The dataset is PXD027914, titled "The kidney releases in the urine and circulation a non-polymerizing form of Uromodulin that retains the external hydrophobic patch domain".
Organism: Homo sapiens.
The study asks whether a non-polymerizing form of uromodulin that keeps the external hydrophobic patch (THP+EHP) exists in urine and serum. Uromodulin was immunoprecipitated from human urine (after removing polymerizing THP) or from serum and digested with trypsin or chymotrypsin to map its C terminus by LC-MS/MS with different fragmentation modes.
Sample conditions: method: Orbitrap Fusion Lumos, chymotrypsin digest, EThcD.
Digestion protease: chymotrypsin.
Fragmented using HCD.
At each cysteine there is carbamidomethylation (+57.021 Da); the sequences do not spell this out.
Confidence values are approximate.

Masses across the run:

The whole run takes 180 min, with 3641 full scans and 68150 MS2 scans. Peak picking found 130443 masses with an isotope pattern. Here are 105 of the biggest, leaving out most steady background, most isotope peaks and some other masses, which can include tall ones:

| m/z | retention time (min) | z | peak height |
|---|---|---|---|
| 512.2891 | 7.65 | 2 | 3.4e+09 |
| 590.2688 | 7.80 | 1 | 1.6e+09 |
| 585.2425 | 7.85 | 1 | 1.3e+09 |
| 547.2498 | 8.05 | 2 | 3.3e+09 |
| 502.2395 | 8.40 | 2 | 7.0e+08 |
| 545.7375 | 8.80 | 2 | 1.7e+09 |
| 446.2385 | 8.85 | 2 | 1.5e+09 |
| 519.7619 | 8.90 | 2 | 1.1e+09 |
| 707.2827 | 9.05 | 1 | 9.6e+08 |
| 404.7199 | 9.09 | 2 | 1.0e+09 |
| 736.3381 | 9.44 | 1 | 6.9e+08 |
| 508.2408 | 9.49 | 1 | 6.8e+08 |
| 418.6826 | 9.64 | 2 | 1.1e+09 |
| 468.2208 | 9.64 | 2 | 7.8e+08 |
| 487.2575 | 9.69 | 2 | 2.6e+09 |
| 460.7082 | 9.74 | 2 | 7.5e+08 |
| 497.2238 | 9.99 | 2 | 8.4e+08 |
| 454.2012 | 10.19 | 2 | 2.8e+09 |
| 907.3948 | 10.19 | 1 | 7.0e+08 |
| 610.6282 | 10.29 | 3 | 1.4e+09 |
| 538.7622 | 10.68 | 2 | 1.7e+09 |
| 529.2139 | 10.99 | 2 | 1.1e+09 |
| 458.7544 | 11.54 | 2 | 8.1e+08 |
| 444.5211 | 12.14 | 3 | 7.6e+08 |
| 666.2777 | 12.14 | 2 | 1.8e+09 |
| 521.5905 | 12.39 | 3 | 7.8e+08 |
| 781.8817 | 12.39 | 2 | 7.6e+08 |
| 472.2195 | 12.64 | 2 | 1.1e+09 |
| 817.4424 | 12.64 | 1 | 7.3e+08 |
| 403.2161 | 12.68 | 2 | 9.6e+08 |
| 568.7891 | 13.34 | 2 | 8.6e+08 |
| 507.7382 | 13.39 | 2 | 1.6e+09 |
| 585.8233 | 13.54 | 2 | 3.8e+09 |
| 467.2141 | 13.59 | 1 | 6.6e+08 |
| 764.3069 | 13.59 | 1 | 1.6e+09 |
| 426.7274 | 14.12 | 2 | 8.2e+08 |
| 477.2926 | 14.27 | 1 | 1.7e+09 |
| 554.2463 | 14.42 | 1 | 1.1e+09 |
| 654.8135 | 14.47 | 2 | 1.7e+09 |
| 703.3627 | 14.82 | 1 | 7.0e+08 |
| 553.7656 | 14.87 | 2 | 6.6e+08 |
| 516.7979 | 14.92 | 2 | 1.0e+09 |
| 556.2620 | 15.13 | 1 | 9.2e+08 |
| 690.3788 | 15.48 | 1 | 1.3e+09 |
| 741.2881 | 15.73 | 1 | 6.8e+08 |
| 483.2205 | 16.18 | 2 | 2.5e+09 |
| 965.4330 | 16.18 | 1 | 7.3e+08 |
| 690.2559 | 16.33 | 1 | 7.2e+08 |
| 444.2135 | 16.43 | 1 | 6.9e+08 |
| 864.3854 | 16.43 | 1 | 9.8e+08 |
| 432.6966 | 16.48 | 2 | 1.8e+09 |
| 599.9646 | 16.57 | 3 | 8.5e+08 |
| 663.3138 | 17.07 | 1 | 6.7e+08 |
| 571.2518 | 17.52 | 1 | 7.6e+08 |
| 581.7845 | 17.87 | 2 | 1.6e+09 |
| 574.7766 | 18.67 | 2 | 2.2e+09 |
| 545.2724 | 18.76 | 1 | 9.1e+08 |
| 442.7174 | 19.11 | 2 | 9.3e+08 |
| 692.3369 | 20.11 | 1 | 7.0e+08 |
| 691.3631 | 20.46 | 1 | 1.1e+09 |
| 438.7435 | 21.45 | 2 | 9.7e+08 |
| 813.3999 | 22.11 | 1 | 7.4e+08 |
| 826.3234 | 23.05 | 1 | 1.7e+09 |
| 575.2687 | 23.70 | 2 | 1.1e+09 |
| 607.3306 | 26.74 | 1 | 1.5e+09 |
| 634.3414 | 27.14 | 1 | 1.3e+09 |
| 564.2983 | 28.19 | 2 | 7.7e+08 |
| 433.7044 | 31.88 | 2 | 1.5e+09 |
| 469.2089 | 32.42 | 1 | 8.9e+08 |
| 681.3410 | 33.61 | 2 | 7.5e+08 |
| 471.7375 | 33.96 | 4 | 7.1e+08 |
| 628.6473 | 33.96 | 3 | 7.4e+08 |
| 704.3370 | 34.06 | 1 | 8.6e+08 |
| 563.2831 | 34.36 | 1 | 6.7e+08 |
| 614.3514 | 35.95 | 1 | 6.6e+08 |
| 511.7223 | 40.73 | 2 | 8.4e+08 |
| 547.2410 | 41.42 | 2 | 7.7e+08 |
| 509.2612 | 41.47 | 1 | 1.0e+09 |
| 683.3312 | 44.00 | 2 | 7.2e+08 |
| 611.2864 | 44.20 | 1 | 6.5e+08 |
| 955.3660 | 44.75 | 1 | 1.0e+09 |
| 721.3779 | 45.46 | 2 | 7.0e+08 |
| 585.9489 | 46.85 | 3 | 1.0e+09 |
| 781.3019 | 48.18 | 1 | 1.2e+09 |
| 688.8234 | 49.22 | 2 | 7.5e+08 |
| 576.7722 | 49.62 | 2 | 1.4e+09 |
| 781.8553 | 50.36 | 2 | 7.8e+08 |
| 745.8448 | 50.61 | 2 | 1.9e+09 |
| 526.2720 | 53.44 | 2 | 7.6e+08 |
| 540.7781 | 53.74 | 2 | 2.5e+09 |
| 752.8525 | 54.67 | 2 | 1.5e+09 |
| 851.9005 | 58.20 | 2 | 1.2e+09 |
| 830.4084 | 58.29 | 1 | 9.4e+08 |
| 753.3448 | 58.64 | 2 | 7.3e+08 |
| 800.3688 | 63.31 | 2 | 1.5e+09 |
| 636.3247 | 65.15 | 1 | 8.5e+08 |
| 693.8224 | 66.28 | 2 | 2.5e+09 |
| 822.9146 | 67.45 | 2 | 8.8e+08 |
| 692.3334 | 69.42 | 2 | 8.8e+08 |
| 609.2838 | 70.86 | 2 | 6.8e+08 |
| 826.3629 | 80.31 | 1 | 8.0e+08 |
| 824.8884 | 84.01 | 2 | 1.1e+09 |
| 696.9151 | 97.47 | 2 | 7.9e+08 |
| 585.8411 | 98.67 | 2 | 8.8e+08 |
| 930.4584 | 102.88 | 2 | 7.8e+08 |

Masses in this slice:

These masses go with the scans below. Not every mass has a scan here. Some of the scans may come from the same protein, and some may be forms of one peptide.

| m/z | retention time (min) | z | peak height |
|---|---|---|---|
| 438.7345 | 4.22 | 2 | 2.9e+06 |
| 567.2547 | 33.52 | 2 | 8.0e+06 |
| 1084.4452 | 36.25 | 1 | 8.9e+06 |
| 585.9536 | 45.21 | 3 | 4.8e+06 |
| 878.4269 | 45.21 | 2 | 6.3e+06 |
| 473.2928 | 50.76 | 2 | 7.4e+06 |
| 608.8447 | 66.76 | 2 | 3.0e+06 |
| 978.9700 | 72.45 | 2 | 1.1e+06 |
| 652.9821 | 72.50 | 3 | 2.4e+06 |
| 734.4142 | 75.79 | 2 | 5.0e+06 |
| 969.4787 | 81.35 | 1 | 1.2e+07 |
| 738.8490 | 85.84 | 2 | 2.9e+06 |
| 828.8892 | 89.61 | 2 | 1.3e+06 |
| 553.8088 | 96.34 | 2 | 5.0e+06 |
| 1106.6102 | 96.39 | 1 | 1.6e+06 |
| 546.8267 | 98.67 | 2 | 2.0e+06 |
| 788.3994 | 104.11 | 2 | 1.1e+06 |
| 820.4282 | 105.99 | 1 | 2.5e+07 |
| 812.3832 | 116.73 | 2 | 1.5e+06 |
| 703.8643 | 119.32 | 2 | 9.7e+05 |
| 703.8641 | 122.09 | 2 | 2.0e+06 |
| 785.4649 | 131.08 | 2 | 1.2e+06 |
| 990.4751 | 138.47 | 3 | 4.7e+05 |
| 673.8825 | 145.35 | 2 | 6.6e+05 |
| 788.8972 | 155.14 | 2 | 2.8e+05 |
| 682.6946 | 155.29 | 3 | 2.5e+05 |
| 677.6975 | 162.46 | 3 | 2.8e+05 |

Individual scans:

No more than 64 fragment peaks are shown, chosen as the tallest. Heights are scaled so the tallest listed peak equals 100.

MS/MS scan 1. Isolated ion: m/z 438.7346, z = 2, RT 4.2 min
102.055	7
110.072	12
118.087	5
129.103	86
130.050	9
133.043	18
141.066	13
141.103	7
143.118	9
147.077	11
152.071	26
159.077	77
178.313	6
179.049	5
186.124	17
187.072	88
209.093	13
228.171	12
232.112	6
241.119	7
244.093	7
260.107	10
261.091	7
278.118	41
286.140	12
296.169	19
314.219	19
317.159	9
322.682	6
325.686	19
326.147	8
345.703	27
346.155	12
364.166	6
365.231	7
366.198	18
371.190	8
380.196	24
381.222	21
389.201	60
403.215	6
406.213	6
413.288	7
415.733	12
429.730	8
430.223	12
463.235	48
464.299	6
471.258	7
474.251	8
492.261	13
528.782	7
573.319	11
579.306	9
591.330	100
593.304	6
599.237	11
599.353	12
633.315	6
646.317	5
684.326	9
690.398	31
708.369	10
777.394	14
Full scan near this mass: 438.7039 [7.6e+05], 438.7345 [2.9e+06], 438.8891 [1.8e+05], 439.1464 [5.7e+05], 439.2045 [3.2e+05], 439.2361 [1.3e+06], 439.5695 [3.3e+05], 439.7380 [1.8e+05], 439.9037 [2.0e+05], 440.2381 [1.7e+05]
Peak identities: no assignments
Proposed sequence: no peptide assigned

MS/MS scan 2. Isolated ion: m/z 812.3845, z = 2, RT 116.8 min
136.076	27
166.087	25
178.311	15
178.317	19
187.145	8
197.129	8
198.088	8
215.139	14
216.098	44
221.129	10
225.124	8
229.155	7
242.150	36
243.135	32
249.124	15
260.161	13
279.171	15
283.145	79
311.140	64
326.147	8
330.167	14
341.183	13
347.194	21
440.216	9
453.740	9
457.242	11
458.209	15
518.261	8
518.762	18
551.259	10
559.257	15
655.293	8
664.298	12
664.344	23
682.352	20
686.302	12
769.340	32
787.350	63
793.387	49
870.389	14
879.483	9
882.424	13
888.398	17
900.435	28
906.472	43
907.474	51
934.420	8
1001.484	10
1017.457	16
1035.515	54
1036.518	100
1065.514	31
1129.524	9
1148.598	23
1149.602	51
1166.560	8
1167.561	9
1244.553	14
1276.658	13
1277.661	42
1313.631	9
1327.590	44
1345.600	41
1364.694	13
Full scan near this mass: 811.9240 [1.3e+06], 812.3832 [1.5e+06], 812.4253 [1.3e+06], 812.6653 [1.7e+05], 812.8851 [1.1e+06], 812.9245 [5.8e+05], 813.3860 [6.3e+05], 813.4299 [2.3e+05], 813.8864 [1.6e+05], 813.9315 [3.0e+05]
Peak identities:
136.076 imm Y
166.087 y(1)
279.171 y(2)
283.145 a(2)
311.140 b(2)
330.167 int. DTI
341.183 int. PN(deam)K
458.209 b(3)
559.257 b(4)
664.298 b(11)-18^2+
686.302 int. PN(deam)KTED
1065.514 y(9)
1129.524 b(9)
1166.560 y(10)
1167.561 y(10) M+1
1244.553 b(10)
1313.631 y(11)
1327.590 b(11)-18
1345.600 b(11)
Proposed sequence: FYFTPN(deam)KTEDTIF, fairly confident

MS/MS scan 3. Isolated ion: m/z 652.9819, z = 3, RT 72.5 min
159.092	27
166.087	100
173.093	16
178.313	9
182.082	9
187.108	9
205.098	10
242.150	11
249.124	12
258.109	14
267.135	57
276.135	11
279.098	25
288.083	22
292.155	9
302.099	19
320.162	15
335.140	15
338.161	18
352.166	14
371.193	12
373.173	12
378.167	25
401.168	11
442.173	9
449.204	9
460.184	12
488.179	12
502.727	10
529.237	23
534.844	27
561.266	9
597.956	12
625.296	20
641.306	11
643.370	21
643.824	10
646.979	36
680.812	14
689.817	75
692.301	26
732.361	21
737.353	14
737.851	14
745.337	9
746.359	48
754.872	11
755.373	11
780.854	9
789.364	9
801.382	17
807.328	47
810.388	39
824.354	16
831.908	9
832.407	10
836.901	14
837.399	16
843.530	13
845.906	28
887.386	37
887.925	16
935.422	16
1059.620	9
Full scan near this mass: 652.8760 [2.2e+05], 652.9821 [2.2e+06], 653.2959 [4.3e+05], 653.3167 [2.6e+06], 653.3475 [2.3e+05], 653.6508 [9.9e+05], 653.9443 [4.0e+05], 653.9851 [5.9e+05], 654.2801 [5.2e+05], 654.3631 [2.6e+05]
Peak identities:
166.087 y(1)
173.093 int. AT
187.108 int. SV
242.150 int. IQ
249.124 y(2)-18
258.109 int. QE
267.135 y(2)
279.098 int. YN(deam)
320.162 y(3)-18
371.193 int. QEI
449.204 y(4)-17
502.727 b(8)-18^2+
529.237 b(4)
561.266 b(9)^2+
625.296 b(10)^2+
646.979 precursor-18^3+
680.812 b(11)-18^2+
689.817 b(11)^2+
692.301 b(5)
737.353 b(12)-18^2+
737.851 b(12)-17^2+
746.359 b(12)^2+
801.382 b(13)-18^2+
807.328 b(6)
810.388 b(13)^2+
836.901 b(14)-18^2+
837.399 b(14)-17^2+
845.906 b(14)^2+
887.925 b(15)-17^2+
935.422 b(7)
Proposed sequence: RNEEYN(deam)KSVQEIQATF, confident

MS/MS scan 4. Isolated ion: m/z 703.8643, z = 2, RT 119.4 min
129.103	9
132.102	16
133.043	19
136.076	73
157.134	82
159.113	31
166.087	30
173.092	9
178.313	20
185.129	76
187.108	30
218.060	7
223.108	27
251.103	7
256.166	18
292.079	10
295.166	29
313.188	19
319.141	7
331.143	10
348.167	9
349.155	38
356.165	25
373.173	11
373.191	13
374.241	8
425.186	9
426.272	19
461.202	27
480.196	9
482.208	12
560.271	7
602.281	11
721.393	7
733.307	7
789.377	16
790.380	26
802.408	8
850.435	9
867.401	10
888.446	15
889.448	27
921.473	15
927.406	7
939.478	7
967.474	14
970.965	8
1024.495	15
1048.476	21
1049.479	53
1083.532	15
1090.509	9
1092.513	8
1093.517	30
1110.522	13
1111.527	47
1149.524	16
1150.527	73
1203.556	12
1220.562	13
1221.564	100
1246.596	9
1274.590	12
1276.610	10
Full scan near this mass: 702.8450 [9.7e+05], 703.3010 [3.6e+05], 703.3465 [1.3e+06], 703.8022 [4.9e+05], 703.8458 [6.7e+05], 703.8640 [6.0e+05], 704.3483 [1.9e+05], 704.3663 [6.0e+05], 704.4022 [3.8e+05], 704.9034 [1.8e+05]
Peak identities:
132.102 y(1)
159.113 a(2)
187.108 b(2)
373.173 b(4)
374.241 y(3)
721.393 y(6)
850.435 y(7)
921.473 y(8)
Proposed sequence: SVADLAESIM(ox)KNL, fairly confident

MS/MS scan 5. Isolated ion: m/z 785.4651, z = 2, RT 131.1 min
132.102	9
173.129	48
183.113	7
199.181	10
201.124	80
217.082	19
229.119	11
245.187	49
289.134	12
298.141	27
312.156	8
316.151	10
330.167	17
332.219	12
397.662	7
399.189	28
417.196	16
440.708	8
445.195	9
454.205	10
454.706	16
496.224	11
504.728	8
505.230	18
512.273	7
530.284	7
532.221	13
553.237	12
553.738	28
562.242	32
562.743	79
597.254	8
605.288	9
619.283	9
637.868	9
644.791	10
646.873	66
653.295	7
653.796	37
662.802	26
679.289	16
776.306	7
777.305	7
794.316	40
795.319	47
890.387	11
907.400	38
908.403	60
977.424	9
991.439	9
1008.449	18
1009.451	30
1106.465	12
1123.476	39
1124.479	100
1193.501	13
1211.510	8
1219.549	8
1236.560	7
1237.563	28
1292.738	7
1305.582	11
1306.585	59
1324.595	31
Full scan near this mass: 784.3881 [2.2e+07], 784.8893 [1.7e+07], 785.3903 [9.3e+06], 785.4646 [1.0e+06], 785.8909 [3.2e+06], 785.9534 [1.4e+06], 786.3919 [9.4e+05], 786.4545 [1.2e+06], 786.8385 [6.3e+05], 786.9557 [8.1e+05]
Peak identities: no assignments
Proposed sequence: no peptide assigned

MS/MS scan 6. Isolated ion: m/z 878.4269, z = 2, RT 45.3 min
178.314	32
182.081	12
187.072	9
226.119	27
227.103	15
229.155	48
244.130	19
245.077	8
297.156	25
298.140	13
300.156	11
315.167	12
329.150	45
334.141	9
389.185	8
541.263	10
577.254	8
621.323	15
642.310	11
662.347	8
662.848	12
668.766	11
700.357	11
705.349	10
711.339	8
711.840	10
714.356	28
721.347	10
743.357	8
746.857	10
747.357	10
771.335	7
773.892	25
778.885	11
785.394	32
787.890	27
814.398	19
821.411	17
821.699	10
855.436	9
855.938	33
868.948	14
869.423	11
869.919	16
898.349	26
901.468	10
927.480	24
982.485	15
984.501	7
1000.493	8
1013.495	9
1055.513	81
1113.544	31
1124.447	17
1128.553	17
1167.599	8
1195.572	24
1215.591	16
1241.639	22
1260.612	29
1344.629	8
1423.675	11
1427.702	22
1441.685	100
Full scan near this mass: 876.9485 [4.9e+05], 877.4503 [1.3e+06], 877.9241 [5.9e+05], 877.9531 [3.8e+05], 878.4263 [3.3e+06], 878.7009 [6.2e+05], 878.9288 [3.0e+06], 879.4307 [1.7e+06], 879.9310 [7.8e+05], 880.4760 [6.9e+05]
Peak identities:
182.081 y(1)
187.072 b(2)
227.103 int. PE
244.130 int. DK
297.156 b(3)-18
298.140 b(3)-17
300.156 int. LGE
315.167 b(3)
329.150 y(2)
334.141 int. GEF
541.263 b(5)
621.323 b(11)^2+
642.310 b(6)
705.349 b(13)-18^2+
714.356 b(13)^2+
721.347 y(12)^2+
743.357 b(7)
778.885 b(14)-18^2+
785.394 y(13)^2+
787.890 b(14)^2+
869.423 precursor-18^2+
869.919 precursor-17^2+
982.485 b(9)-18
1000.493 b(9)
1013.495 y(8)
1128.553 b(10)
1215.591 y(10)
1241.639 b(11)
1344.629 y(11)
1423.675 y(12)-18
1427.702 b(13)
1441.685 y(12)
Proposed sequence: ADKPETTKEQLGEFY, confident

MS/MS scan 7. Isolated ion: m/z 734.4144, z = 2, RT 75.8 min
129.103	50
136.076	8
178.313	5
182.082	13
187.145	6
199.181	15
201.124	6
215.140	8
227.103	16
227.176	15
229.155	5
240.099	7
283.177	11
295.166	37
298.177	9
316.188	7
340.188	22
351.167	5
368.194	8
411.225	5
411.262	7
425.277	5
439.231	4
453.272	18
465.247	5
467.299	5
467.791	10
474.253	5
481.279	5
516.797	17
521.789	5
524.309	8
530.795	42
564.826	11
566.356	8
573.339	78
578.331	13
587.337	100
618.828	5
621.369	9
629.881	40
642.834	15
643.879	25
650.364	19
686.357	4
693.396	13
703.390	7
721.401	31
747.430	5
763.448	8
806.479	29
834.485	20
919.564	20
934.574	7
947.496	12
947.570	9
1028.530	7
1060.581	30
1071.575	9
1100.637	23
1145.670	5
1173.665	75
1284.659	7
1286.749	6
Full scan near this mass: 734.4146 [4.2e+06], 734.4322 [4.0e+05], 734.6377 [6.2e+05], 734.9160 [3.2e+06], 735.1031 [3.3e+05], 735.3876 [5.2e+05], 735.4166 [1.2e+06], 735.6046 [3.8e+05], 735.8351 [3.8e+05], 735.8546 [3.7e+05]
Peak identities:
136.076 imm Y
182.082 y(1)
199.181 int. LL-28
227.103 int. PE
227.176 int. LL
240.099 b(2)
283.177 int. KPG
295.166 y(2)
340.188 int. PEL
351.167 b(3)-17
368.194 b(3)
411.225 int. APEL
453.272 int. PELL
465.247 b(4)
474.253 b(9)^2+
521.789 b(10)-18^2+
530.795 b(10)^2+
566.356 int. PELLI
578.331 b(11)-18^2+
587.337 b(11)^2+
643.879 b(12)^2+
650.364 b(6)
703.390 b(7)-18
721.401 b(7)
747.430 y(6)
947.496 b(9)
1060.581 b(10)
1100.637 y(10)
1145.670 a(11)
1173.665 b(11)
1286.749 b(12)
Proposed sequence: (pyro)-QQKPGKAPELLIY, confident

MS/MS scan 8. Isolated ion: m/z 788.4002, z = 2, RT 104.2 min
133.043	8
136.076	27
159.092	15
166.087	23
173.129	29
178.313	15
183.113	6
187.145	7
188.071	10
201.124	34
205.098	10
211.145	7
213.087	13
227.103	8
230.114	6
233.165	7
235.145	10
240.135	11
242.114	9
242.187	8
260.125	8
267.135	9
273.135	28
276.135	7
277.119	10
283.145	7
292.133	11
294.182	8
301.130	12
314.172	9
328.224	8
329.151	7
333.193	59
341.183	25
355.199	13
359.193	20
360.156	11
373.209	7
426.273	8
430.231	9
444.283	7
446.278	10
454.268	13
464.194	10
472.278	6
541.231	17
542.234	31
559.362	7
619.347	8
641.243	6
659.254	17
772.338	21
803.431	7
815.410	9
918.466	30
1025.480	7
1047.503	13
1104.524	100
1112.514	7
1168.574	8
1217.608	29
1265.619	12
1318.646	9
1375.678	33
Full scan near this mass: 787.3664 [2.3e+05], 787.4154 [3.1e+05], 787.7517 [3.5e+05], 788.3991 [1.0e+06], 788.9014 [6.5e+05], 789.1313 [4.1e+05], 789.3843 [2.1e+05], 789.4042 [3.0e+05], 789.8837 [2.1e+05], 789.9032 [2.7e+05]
Peak identities:
159.092 imm W
173.129 a(2)
183.113 b(2)-18
201.124 b(2)
205.098 y(1)
240.135 b(3)-18
242.114 int. TGT-18
242.187 int. IK
260.125 int. TGT
333.193 y(2)
341.183 b(4)-18
359.193 b(4)
373.209 int. TGTI
444.283 a(5)
446.278 y(3)
454.268 b(5)-18
472.278 b(5)
559.362 y(4)
803.431 y(6)
918.466 y(7)
1047.503 y(8)
1104.524 y(9)
1112.514 b(11)-18
1217.608 y(10)
1318.646 y(11)
1375.678 y(12)
Proposed sequence: VTGTIGEDEDLIKW, confident

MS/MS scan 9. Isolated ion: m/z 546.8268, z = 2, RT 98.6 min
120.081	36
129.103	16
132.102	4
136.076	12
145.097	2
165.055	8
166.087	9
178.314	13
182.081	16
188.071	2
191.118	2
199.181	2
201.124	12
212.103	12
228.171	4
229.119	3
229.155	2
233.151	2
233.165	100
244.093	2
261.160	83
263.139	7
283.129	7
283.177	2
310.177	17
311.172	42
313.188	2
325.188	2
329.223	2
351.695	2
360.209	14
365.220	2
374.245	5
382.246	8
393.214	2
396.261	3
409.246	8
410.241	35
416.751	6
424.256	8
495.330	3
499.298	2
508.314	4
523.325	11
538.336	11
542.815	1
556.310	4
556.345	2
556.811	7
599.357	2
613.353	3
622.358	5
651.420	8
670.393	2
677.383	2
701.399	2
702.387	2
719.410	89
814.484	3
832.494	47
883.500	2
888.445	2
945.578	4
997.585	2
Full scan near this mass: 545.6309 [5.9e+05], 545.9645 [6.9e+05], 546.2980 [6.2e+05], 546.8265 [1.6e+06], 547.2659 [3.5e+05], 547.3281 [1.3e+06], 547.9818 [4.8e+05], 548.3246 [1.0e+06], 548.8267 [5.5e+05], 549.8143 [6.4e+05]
Peak identities:
120.081 imm F
136.076 imm Y
182.081 y(1)
212.103 int. PN
228.171 int. VK
233.165 a(2)
261.160 b(2)
310.177 y(2)
311.172 int. PNV
313.188 int. NVV
325.188 int. IPN
351.695 y(6)-17^2+
360.209 y(6)^2+
374.245 b(3)
409.246 y(3)
410.241 int. PNVV
416.751 y(7)^2+
424.256 int. IPNV
508.314 y(4)
538.336 int. PNVVK
622.358 y(5)
702.387 y(6)-17
719.410 y(6)
832.494 y(7)
945.578 y(8)
Proposed sequence: FIIPNVVKY, confident

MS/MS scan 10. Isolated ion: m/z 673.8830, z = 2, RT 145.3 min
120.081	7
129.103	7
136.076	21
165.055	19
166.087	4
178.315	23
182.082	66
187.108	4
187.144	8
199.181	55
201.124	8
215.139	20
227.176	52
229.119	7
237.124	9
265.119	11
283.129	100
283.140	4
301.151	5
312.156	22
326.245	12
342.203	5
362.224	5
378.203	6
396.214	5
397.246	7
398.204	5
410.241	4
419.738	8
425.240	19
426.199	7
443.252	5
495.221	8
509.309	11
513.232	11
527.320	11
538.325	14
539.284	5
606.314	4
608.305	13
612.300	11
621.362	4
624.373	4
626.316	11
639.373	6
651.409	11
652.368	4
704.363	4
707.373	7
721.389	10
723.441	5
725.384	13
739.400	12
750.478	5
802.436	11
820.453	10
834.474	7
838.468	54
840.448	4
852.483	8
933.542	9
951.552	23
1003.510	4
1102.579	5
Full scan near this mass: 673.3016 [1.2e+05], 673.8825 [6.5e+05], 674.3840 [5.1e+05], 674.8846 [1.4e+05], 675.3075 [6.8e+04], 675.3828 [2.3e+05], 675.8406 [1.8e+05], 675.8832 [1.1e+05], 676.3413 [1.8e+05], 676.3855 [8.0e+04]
Peak identities:
136.076 imm Y
182.082 y(1)
187.108 int. VS
187.144 int. LT-28
199.181 a(2)
201.124 int. DI-28
215.139 int. LT
227.176 b(2)
229.119 int. DI
265.119 y(2)-18
283.129 y(2)
283.140 int. VSN-18
301.151 int. VSN
312.156 int. PVD
326.245 b(3)
342.203 int. DIL
378.203 y(3)-18
396.214 y(3)
398.204 int. VSNP
425.240 int. PVDI
426.199 int. NPVD
443.252 int. DILT
509.309 b(5)-18
527.320 b(5)
538.325 int. PVDIL
606.314 y(5)-18
624.373 b(6)
639.373 int. PVDILT
723.441 b(7)
802.436 y(7)-18
820.453 y(7)
838.468 b(8)
933.542 b(9)-18
951.552 b(9)
1003.510 y(9)-18
1102.579 y(10)-18
Proposed sequence: LIVSNPVDILTY, fairly confident / IIVSNPVDILTY, doubtful
Mass alone cannot separate the I and L versions.

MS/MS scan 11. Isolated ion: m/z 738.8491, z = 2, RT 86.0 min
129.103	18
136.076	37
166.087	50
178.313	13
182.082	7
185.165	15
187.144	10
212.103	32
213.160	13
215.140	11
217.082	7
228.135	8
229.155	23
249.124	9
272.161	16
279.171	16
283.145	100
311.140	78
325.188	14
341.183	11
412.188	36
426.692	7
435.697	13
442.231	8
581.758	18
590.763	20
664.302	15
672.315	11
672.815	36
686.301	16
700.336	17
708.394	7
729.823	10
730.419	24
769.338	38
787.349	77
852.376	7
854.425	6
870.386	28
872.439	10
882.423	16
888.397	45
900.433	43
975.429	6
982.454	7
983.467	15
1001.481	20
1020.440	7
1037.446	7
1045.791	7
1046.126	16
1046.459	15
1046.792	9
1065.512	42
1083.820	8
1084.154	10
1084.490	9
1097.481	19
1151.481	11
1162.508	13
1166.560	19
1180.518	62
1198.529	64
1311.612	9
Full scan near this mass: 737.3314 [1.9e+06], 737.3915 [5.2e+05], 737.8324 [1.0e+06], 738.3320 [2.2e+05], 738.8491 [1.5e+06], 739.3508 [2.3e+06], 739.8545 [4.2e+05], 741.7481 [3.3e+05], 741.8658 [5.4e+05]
Relative to scan 2, the neutral mass is about 147.07 Da lighter. The peaks in common include scan 2's y(1), y(2), y(9) and y(10). Shifted by that mass: that scan's b(3) to 311.140 (b(2) here), b(4) to 412.188 (b(3) here), b(9) to 982.454 (b(8) here), b(10) to 1097.481 (b(9) here), b(11) to 1198.529 (b(10) here).
Peak identities:
136.076 imm Y
166.087 y(1)
187.144 int. TI-28
215.140 int. TI
217.082 int. DT
249.124 int. FT
279.171 y(2)
283.145 a(2)
311.140 b(2)
341.183 int. PN(deam)K
412.188 b(3)
442.231 int. TPN(deam)K
590.763 b(10)-18^2+
686.301 int. PN(deam)KTED
982.454 b(8)
1065.512 y(9)
1097.481 b(9)
1166.560 y(10)
1180.518 b(10)-18
1198.529 b(10)
1311.612 b(11)
Proposed sequence: YFTPN(deam)KTEDTIF, leaning

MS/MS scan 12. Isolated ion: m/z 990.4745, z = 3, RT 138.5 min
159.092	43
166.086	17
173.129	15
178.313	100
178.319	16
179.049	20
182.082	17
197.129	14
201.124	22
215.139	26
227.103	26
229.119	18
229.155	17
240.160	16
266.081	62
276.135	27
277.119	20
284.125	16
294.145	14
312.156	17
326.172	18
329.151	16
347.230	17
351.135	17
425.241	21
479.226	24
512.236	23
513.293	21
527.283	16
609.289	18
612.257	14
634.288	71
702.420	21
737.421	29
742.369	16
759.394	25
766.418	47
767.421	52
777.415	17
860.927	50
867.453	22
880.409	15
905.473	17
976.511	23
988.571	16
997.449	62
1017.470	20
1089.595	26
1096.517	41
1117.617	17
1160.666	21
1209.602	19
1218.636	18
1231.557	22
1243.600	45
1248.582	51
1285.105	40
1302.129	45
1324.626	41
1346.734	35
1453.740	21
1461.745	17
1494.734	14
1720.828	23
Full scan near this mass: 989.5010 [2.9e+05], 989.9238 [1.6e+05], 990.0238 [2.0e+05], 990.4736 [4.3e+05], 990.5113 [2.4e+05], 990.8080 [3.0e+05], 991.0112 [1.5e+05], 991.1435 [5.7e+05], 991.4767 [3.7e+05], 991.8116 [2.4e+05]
Peak identities:
159.092 imm W
166.086 y(1)
284.125 int. PEG
326.172 int. LPD
512.236 int. PEGID
742.369 b(6)-17
759.394 b(6)
860.927 y(16)^2+
880.409 b(15)^2+
997.449 y(9)
1096.517 y(10)
1209.602 y(11)
1231.557 b(10)-17
1248.582 b(10)
1324.626 y(12)
1494.734 y(14)
1720.828 y(16)
Proposed sequence: QWHPPLPDNYPEGIDLVTDEAEASKF selected as M+1, fairly confident

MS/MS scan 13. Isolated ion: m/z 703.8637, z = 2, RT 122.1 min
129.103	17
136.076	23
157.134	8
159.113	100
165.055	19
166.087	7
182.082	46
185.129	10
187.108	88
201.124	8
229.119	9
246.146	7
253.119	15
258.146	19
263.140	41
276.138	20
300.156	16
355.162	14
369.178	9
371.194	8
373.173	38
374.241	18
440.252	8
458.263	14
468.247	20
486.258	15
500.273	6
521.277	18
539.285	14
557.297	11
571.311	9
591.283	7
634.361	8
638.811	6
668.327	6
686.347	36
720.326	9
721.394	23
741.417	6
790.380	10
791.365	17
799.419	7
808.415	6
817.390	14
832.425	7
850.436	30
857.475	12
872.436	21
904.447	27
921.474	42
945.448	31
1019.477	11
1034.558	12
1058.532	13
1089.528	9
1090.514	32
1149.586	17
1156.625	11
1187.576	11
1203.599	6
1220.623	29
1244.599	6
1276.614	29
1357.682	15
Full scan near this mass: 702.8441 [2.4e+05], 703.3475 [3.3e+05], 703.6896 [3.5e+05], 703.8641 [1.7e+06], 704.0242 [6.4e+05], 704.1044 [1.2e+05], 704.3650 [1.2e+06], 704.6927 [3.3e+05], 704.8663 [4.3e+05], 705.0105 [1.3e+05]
The same precursor as scan 4, but 3 min later. Recurring here: that scan's b(2), b(4), y(3), y(6), y(7) and y(8).
Peak identities:
157.134 int. LA-28
159.113 a(2)
185.129 int. LA
187.108 b(2)
201.124 int. SI
229.119 y(2)-17
246.146 y(2)
258.146 b(3)
276.138 int. M(ox)K
300.156 int. ADL
355.162 b(4)-18
371.194 int. ADLA
373.173 b(4)
374.241 y(3)
458.263 a(5)
468.247 b(5)-18
486.258 b(5)
521.277 y(4)
539.285 b(6)-18
557.297 b(6)
634.361 y(5)
668.327 b(7)-18
721.394 y(6)
832.425 y(7)-18
850.436 y(7)
857.475 y(8)-64
904.447 y(8)-17
921.474 y(8)
1034.558 y(9)
1149.586 y(10)
1156.625 y(11)-64
1203.599 y(11)-17
1220.623 y(11)
Proposed sequence: SVADLAESIM(ox)KNL, confident

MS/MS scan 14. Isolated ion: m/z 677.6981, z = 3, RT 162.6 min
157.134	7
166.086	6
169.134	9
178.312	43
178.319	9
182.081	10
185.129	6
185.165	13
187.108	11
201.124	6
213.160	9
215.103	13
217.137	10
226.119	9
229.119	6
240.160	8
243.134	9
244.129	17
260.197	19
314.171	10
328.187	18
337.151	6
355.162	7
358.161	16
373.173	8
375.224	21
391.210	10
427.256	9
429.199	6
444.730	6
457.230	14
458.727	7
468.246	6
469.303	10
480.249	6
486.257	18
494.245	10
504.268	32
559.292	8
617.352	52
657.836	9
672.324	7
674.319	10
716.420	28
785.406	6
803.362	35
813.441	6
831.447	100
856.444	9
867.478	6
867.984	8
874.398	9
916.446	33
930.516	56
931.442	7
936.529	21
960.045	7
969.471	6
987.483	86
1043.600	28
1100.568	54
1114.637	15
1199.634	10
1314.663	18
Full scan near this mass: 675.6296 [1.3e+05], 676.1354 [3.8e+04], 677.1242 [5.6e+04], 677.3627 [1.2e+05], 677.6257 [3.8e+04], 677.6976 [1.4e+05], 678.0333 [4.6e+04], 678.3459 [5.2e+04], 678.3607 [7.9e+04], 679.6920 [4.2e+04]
Peak identities:
157.134 int. LA-28
185.129 int. LA
185.165 int. LV-28
187.108 int. VD-28
201.124 int. DL-28
213.160 int. LV
215.103 int. VD
229.119 int. DL
243.134 int. EL
244.129 int. KD
260.197 y(2)
314.171 int. ELA
328.187 int. LVD
355.162 int. EDK-18
358.161 int. DEL
373.173 int. EDK
375.224 y(3)
427.256 int. ELAL
429.199 int. LADE
457.230 int. DVIE
458.727 b(8)^2+
486.257 y(4)-18
494.245 b(9)^2+
504.268 y(4)
559.292 b(5)
617.352 y(5)
657.836 b(12)^2+
674.319 b(6)
716.420 y(6)
803.362 b(7)
813.441 y(7)-18
831.447 y(7)
916.446 b(8)
930.516 y(8)
969.471 b(9)-18
987.483 b(9)
1043.600 y(9)
1100.568 b(10)
1114.637 y(10)
1199.634 b(11)
1314.663 b(12)
Proposed sequence: MKDLADELALVDVIEDKL selected as M+1, confident

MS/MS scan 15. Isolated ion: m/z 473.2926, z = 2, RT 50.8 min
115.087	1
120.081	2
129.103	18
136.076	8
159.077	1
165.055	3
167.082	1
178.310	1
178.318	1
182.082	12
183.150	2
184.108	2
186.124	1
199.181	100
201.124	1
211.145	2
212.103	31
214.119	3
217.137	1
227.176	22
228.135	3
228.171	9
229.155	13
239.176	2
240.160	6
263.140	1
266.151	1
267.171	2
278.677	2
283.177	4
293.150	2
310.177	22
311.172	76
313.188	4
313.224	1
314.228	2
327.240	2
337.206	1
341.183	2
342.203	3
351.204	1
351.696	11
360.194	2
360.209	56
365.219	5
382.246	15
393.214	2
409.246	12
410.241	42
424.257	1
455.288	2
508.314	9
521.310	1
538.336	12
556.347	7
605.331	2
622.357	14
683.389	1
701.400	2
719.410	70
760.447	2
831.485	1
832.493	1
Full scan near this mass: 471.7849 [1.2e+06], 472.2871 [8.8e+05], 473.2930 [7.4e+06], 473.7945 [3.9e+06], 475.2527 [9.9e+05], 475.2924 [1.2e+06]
Relative to scan 9, this peptide measures about 147.07 Da lighter. The peaks in common include that scan's y(1), y(2), y(3), y(4), y(5), y(6), y(6)^2+ and y(7). Moved by the same mass: that scan's b(3) to 227.176 (b(2) here).
Peak identities:
136.076 imm Y
182.082 y(1)
183.150 int. IP-28
184.108 int. PN-28
186.124 int. NV-28
199.181 a(2)
211.145 int. IP
212.103 int. PN
214.119 int. NV
227.176 b(2)
228.171 int. VK
293.150 y(2)-17
310.177 y(2)
311.172 int. PNV
313.188 int. NVV
327.240 int. VVK
351.696 y(6)-17^2+
360.209 y(6)^2+
409.246 y(3)
410.241 int. PNVV
424.257 int. IPNV
508.314 y(4)
538.336 int. PNVVK
605.331 y(5)-17
622.357 y(5)
719.410 y(6)
832.493 y(7)
Proposed sequence: IIPNVVKY, confident

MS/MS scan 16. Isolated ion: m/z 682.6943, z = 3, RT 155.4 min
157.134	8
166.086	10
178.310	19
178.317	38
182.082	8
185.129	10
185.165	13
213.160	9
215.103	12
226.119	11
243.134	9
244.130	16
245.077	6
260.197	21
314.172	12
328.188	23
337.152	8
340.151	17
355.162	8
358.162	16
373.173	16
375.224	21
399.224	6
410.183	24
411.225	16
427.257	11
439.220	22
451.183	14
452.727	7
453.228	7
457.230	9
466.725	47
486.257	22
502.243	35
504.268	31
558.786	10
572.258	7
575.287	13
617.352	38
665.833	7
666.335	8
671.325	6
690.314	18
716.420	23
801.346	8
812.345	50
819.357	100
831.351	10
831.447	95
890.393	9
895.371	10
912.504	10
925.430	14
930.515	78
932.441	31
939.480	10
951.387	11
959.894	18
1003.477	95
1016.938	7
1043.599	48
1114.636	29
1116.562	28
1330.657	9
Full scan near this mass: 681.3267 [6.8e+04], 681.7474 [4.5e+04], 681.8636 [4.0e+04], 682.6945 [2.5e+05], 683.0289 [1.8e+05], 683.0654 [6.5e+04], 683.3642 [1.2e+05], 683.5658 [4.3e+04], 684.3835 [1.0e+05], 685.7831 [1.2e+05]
Peak identities:
157.134 int. LA-28
185.129 int. LA
185.165 int. LV-28
213.160 int. LV
215.103 int. VD
243.134 int. EL
244.130 int. KD
245.077 int. DE
260.197 y(2)
314.172 int. ELA
328.188 int. LVD
340.151 int. DEL-18
355.162 int. EDK-18
358.162 int. DEL
373.173 int. EDK
375.224 y(3)
399.224 int. ALVD
410.183 b(7)^2+
427.257 int. ELAL
457.230 int. DVIE
466.725 b(8)^2+
486.257 y(4)-18
502.243 b(9)^2+
504.268 y(4)
558.786 b(10)^2+
575.287 b(5)
617.352 y(5)
665.833 b(12)^2+
666.335 b(12)^2+ M+1
690.314 b(6)
716.420 y(6)
801.346 b(7)-18
819.357 b(7)
831.447 y(7)
912.504 y(8)-18
930.515 y(8)
932.441 b(8)
939.480 b(9)-64
1003.477 b(9)
1043.599 y(9)
1114.636 y(10)
1116.562 b(10)
1330.657 b(12)
Proposed sequence: M(ox)KDLADELALVDVIEDKL, confident

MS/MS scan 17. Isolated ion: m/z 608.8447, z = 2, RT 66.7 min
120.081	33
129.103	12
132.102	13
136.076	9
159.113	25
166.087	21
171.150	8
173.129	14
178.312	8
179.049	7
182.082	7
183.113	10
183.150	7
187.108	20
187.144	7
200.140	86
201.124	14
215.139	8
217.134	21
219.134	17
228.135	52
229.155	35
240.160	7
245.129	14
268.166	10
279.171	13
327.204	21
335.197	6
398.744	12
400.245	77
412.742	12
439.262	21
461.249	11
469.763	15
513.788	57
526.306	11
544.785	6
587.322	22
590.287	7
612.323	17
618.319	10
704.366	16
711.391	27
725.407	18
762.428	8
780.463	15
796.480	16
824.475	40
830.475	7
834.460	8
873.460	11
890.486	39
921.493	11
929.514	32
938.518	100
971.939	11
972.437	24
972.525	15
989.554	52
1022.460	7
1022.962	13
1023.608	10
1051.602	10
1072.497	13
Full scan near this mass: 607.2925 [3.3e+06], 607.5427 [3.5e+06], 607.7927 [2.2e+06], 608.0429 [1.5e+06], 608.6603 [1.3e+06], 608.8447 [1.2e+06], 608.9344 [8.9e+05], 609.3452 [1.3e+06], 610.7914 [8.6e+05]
Peak identities:
120.081 imm F
166.087 y(1)
200.140 a(2)
228.135 b(2)
279.171 y(2)
327.204 b(3)
412.742 b(7)^2+
461.249 b(8)-17^2+
469.763 b(8)^2+
526.306 b(9)^2+
725.407 b(6)
762.428 y(6)
796.480 a(7)
824.475 b(7)
873.460 y(7)-17
890.486 y(7)
921.493 b(8)-17
938.518 b(8)
972.525 y(8)-17
989.554 y(8)
1023.608 a(9)
1051.602 b(9)
Proposed sequence: NLVQRNVNIF, fairly confident

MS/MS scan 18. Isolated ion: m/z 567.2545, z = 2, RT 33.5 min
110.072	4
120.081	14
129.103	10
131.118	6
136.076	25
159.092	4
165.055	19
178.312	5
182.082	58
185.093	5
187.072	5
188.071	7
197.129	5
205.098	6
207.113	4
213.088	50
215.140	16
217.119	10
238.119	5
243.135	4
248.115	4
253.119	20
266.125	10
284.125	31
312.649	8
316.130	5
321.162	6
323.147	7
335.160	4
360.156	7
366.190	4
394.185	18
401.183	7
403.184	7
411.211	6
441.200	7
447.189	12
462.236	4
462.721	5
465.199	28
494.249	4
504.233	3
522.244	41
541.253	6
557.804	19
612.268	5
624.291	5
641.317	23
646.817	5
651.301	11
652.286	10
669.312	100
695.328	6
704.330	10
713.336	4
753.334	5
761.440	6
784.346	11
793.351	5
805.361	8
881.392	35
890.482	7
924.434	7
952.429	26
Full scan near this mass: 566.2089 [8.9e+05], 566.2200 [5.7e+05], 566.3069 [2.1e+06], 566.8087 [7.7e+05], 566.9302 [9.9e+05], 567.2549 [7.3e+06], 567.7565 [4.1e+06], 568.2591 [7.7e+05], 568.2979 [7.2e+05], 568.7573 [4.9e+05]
Peak identities:
110.072 imm H
120.081 imm F
136.076 imm Y
182.082 y(1)
185.093 int. PD-28
187.072 int. DA
213.088 int. PD
248.115 b(3)-18
253.119 y(2)
266.125 b(3)
284.125 int. PDA
323.147 b(4)
335.160 b(7)^2+
360.156 int. FPD
366.190 a(5)
394.185 b(5)
441.200 b(9)^2+
447.189 y(4)-18
465.199 y(4)
494.249 a(6)
504.233 b(6)-18
522.244 b(6)
612.268 y(5)
641.317 a(7)
651.301 b(7)-18
652.286 b(7)-17
669.312 b(7)
793.351 y(7)-18
881.392 b(9)
924.434 a(10)
952.429 b(10)
Proposed sequence: GAHGAQFPDAY, confident

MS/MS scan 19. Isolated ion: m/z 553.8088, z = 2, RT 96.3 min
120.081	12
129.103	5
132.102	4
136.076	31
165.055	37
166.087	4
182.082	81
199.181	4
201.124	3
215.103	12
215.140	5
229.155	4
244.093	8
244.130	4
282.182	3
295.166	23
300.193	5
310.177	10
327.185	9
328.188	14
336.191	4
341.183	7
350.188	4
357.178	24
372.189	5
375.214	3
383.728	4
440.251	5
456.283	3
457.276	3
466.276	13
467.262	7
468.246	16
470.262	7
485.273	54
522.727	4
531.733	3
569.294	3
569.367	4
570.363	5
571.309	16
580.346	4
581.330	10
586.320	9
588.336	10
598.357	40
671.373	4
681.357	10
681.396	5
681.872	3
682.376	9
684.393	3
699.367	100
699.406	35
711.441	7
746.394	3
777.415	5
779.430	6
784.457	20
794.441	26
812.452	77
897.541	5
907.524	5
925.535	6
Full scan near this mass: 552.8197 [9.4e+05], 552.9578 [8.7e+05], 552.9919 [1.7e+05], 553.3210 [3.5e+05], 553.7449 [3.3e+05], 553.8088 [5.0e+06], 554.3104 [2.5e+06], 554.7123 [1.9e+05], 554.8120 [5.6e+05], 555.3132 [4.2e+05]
Peak identities:
136.076 imm Y
182.082 y(1)
215.103 b(2)
215.140 int. TL
244.093 int. DQ
244.130 int. KD
295.166 y(2)
300.193 a(3)
310.177 b(3)-18
328.188 b(3)
341.183 b(6)-18^2+
350.188 b(6)^2+
357.178 int. DQL
372.189 int. KDQ
456.283 b(4)
470.262 int. DQLI
485.273 int. LKDQ
571.309 b(5)
671.373 a(6)
681.357 b(6)-18
699.367 b(6)
779.430 y(6)
784.457 a(7)
794.441 b(7)-18
812.452 b(7)
897.541 a(8)
907.524 b(8)-18
925.535 b(8)
Proposed sequence: (ac)-ATLKDQLIY, confident

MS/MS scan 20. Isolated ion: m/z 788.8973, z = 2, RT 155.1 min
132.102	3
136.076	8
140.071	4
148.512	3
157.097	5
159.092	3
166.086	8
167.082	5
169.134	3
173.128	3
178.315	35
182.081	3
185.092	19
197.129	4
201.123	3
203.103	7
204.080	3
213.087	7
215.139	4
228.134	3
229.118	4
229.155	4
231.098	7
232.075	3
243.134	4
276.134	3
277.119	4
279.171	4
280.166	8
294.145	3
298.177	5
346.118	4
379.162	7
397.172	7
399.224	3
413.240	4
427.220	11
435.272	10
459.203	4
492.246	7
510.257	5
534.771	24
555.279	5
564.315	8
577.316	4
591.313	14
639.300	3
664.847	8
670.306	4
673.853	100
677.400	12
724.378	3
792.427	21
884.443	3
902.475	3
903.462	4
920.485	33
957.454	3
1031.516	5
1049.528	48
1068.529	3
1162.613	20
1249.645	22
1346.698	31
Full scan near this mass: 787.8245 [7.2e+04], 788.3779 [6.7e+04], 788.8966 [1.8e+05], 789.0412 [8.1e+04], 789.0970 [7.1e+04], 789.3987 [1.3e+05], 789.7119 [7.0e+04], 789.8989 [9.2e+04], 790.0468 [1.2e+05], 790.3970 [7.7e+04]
Peak identities:
157.097 int. PS-28
166.086 y(1)
167.082 int. PS-18
173.128 int. SL-28
185.092 int. PS
201.123 int. SL
203.103 a(2)
213.087 b(2)-18
215.139 int. LE-28
229.118 int. DL
231.098 b(2)
243.134 int. LE
279.171 y(2)
280.166 int. PSL-18
298.177 int. PSL
397.172 b(4)-18
399.224 int. TPSL
427.220 int. PSLE
435.272 y(3)
510.257 b(5)-18
555.279 int. PSLEQ
564.315 y(4)
639.300 b(6)-18
664.847 y(11)-18^2+
670.306 int. PSLEQD
673.853 y(11)^2+
677.400 y(5)
724.378 y(12)^2+
792.427 y(6)
902.475 y(7)-18
903.462 y(7)-17
920.485 y(7)
1031.516 y(8)-18
1049.528 y(8)
1162.613 y(9)
1249.645 y(10)
1346.698 y(11)
Proposed sequence: ETPSLEQDLERLF, confident

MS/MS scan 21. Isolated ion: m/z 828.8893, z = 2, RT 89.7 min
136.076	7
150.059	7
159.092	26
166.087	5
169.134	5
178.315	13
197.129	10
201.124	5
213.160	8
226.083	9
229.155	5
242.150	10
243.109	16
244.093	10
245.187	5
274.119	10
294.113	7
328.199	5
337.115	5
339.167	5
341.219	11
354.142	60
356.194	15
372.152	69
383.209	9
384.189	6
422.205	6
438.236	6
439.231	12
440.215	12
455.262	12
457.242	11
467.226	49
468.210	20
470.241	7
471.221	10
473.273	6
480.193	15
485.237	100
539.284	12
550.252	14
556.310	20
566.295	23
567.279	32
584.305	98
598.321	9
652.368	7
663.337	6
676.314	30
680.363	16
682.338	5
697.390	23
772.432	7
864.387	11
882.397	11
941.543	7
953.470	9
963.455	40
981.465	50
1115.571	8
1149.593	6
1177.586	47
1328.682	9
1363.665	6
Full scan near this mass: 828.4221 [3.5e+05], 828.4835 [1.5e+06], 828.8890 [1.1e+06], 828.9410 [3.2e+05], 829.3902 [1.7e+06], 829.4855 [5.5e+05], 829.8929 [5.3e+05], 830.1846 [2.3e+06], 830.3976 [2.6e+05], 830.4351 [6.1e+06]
Peak identities:
150.059 y(1)
159.092 imm W
213.160 b(2)
294.113 y(3)
383.209 int. PVW
470.241 int. PVWS
480.193 y(4)
676.314 y(6)
682.338 b(13)^2+
864.387 b(9)-18
882.397 b(9)
953.470 a(10)
963.455 b(10)-18
981.465 b(10)
1149.593 a(12)
1177.586 b(12)
1363.665 b(13)
Proposed sequence: VLGEHGDSSVPVWSGM, fairly confident

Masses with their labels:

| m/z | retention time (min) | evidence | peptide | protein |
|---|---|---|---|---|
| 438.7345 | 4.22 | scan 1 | unknown | - |
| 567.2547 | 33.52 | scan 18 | GAHGAQFPDAY | TMEM256 |
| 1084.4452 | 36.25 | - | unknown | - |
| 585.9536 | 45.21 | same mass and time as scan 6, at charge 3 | ADKPETTKEQLGEFY | ORM2 (or a close relative) |
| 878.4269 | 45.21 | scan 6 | ADKPETTKEQLGEFY | ORM2 (or a close relative) |
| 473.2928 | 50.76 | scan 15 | IIPNVVKY | LDHA |
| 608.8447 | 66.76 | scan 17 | NLVQRNVNIF | LDHA |
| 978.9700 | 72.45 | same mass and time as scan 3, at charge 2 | RNEEYN(deam)KSVQEIQATF | ORM2 (or a close relative) |
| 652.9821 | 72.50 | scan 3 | RNEEYN(deam)KSVQEIQATF | ORM2 (or a close relative) |
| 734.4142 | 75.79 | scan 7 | (pyro)-QQKPGKAPELLIY | IGKV1D-8 |
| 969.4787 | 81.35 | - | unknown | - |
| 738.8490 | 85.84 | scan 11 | YFTPN(deam)KTEDTIF (uncertain) | ORM2 (or a close relative), if the peptide is right |
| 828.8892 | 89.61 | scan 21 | VLGEHGDSSVPVWSGM | LDHA |
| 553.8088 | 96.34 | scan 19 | (ac)-ATLKDQLIY | LDHA |
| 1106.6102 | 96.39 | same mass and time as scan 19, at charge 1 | (ac)-ATLKDQLIY | LDHA |
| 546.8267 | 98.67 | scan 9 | FIIPNVVKY | LDHA |
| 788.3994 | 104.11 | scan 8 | VTGTIGEDEDLIKW | ATIC |
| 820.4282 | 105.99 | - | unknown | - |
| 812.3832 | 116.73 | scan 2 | FYFTPN(deam)KTEDTIF | ORM2 (or a close relative) |
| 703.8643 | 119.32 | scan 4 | SVADLAESIM(ox)KNL | LDHA |
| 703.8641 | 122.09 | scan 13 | SVADLAESIM(ox)KNL | LDHA |
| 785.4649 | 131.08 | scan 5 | unknown | - |
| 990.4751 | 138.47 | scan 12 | QWHPPLPDNYPEGIDLVTDEAEASKF selected as M+1 | ACE |
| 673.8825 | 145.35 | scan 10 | LIVSNPVDILTY | LDHA (or a close relative) |
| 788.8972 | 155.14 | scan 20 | ETPSLEQDLERLF | ACE |
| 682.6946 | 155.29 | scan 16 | M(ox)KDLADELALVDVIEDKL | LDHA |
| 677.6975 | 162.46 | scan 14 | MKDLADELALVDVIEDKL selected as M+1 | LDHA |

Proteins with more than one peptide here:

- Scans 2, 3 and 6: 3 peptides of Alpha-1-acid glycoprotein 2 (ORM2, P19652). These scans cover residues 51-79 and 146-160 of its 201 residues. Each could also come from a close relative. Scan 11 may belong here too.
- Scans 4, 9, 10, 13, 14, 15, 16, 17, 19 and 21: 8 peptides of L-lactate dehydrogenase A chain (LDHA, P00338). These scans cover residues 2-10, 41-58, 108-117, 119-127, 134-145, 189-204 and 255-267 of its 332 residues. 1 of the peptides could also come from a close relative.
- Scans 12 and 20: 2 peptides of Angiotensin-converting enzyme (ACE, P12821). These scans cover residues 627-652 and 830-842 of its 1306 residues.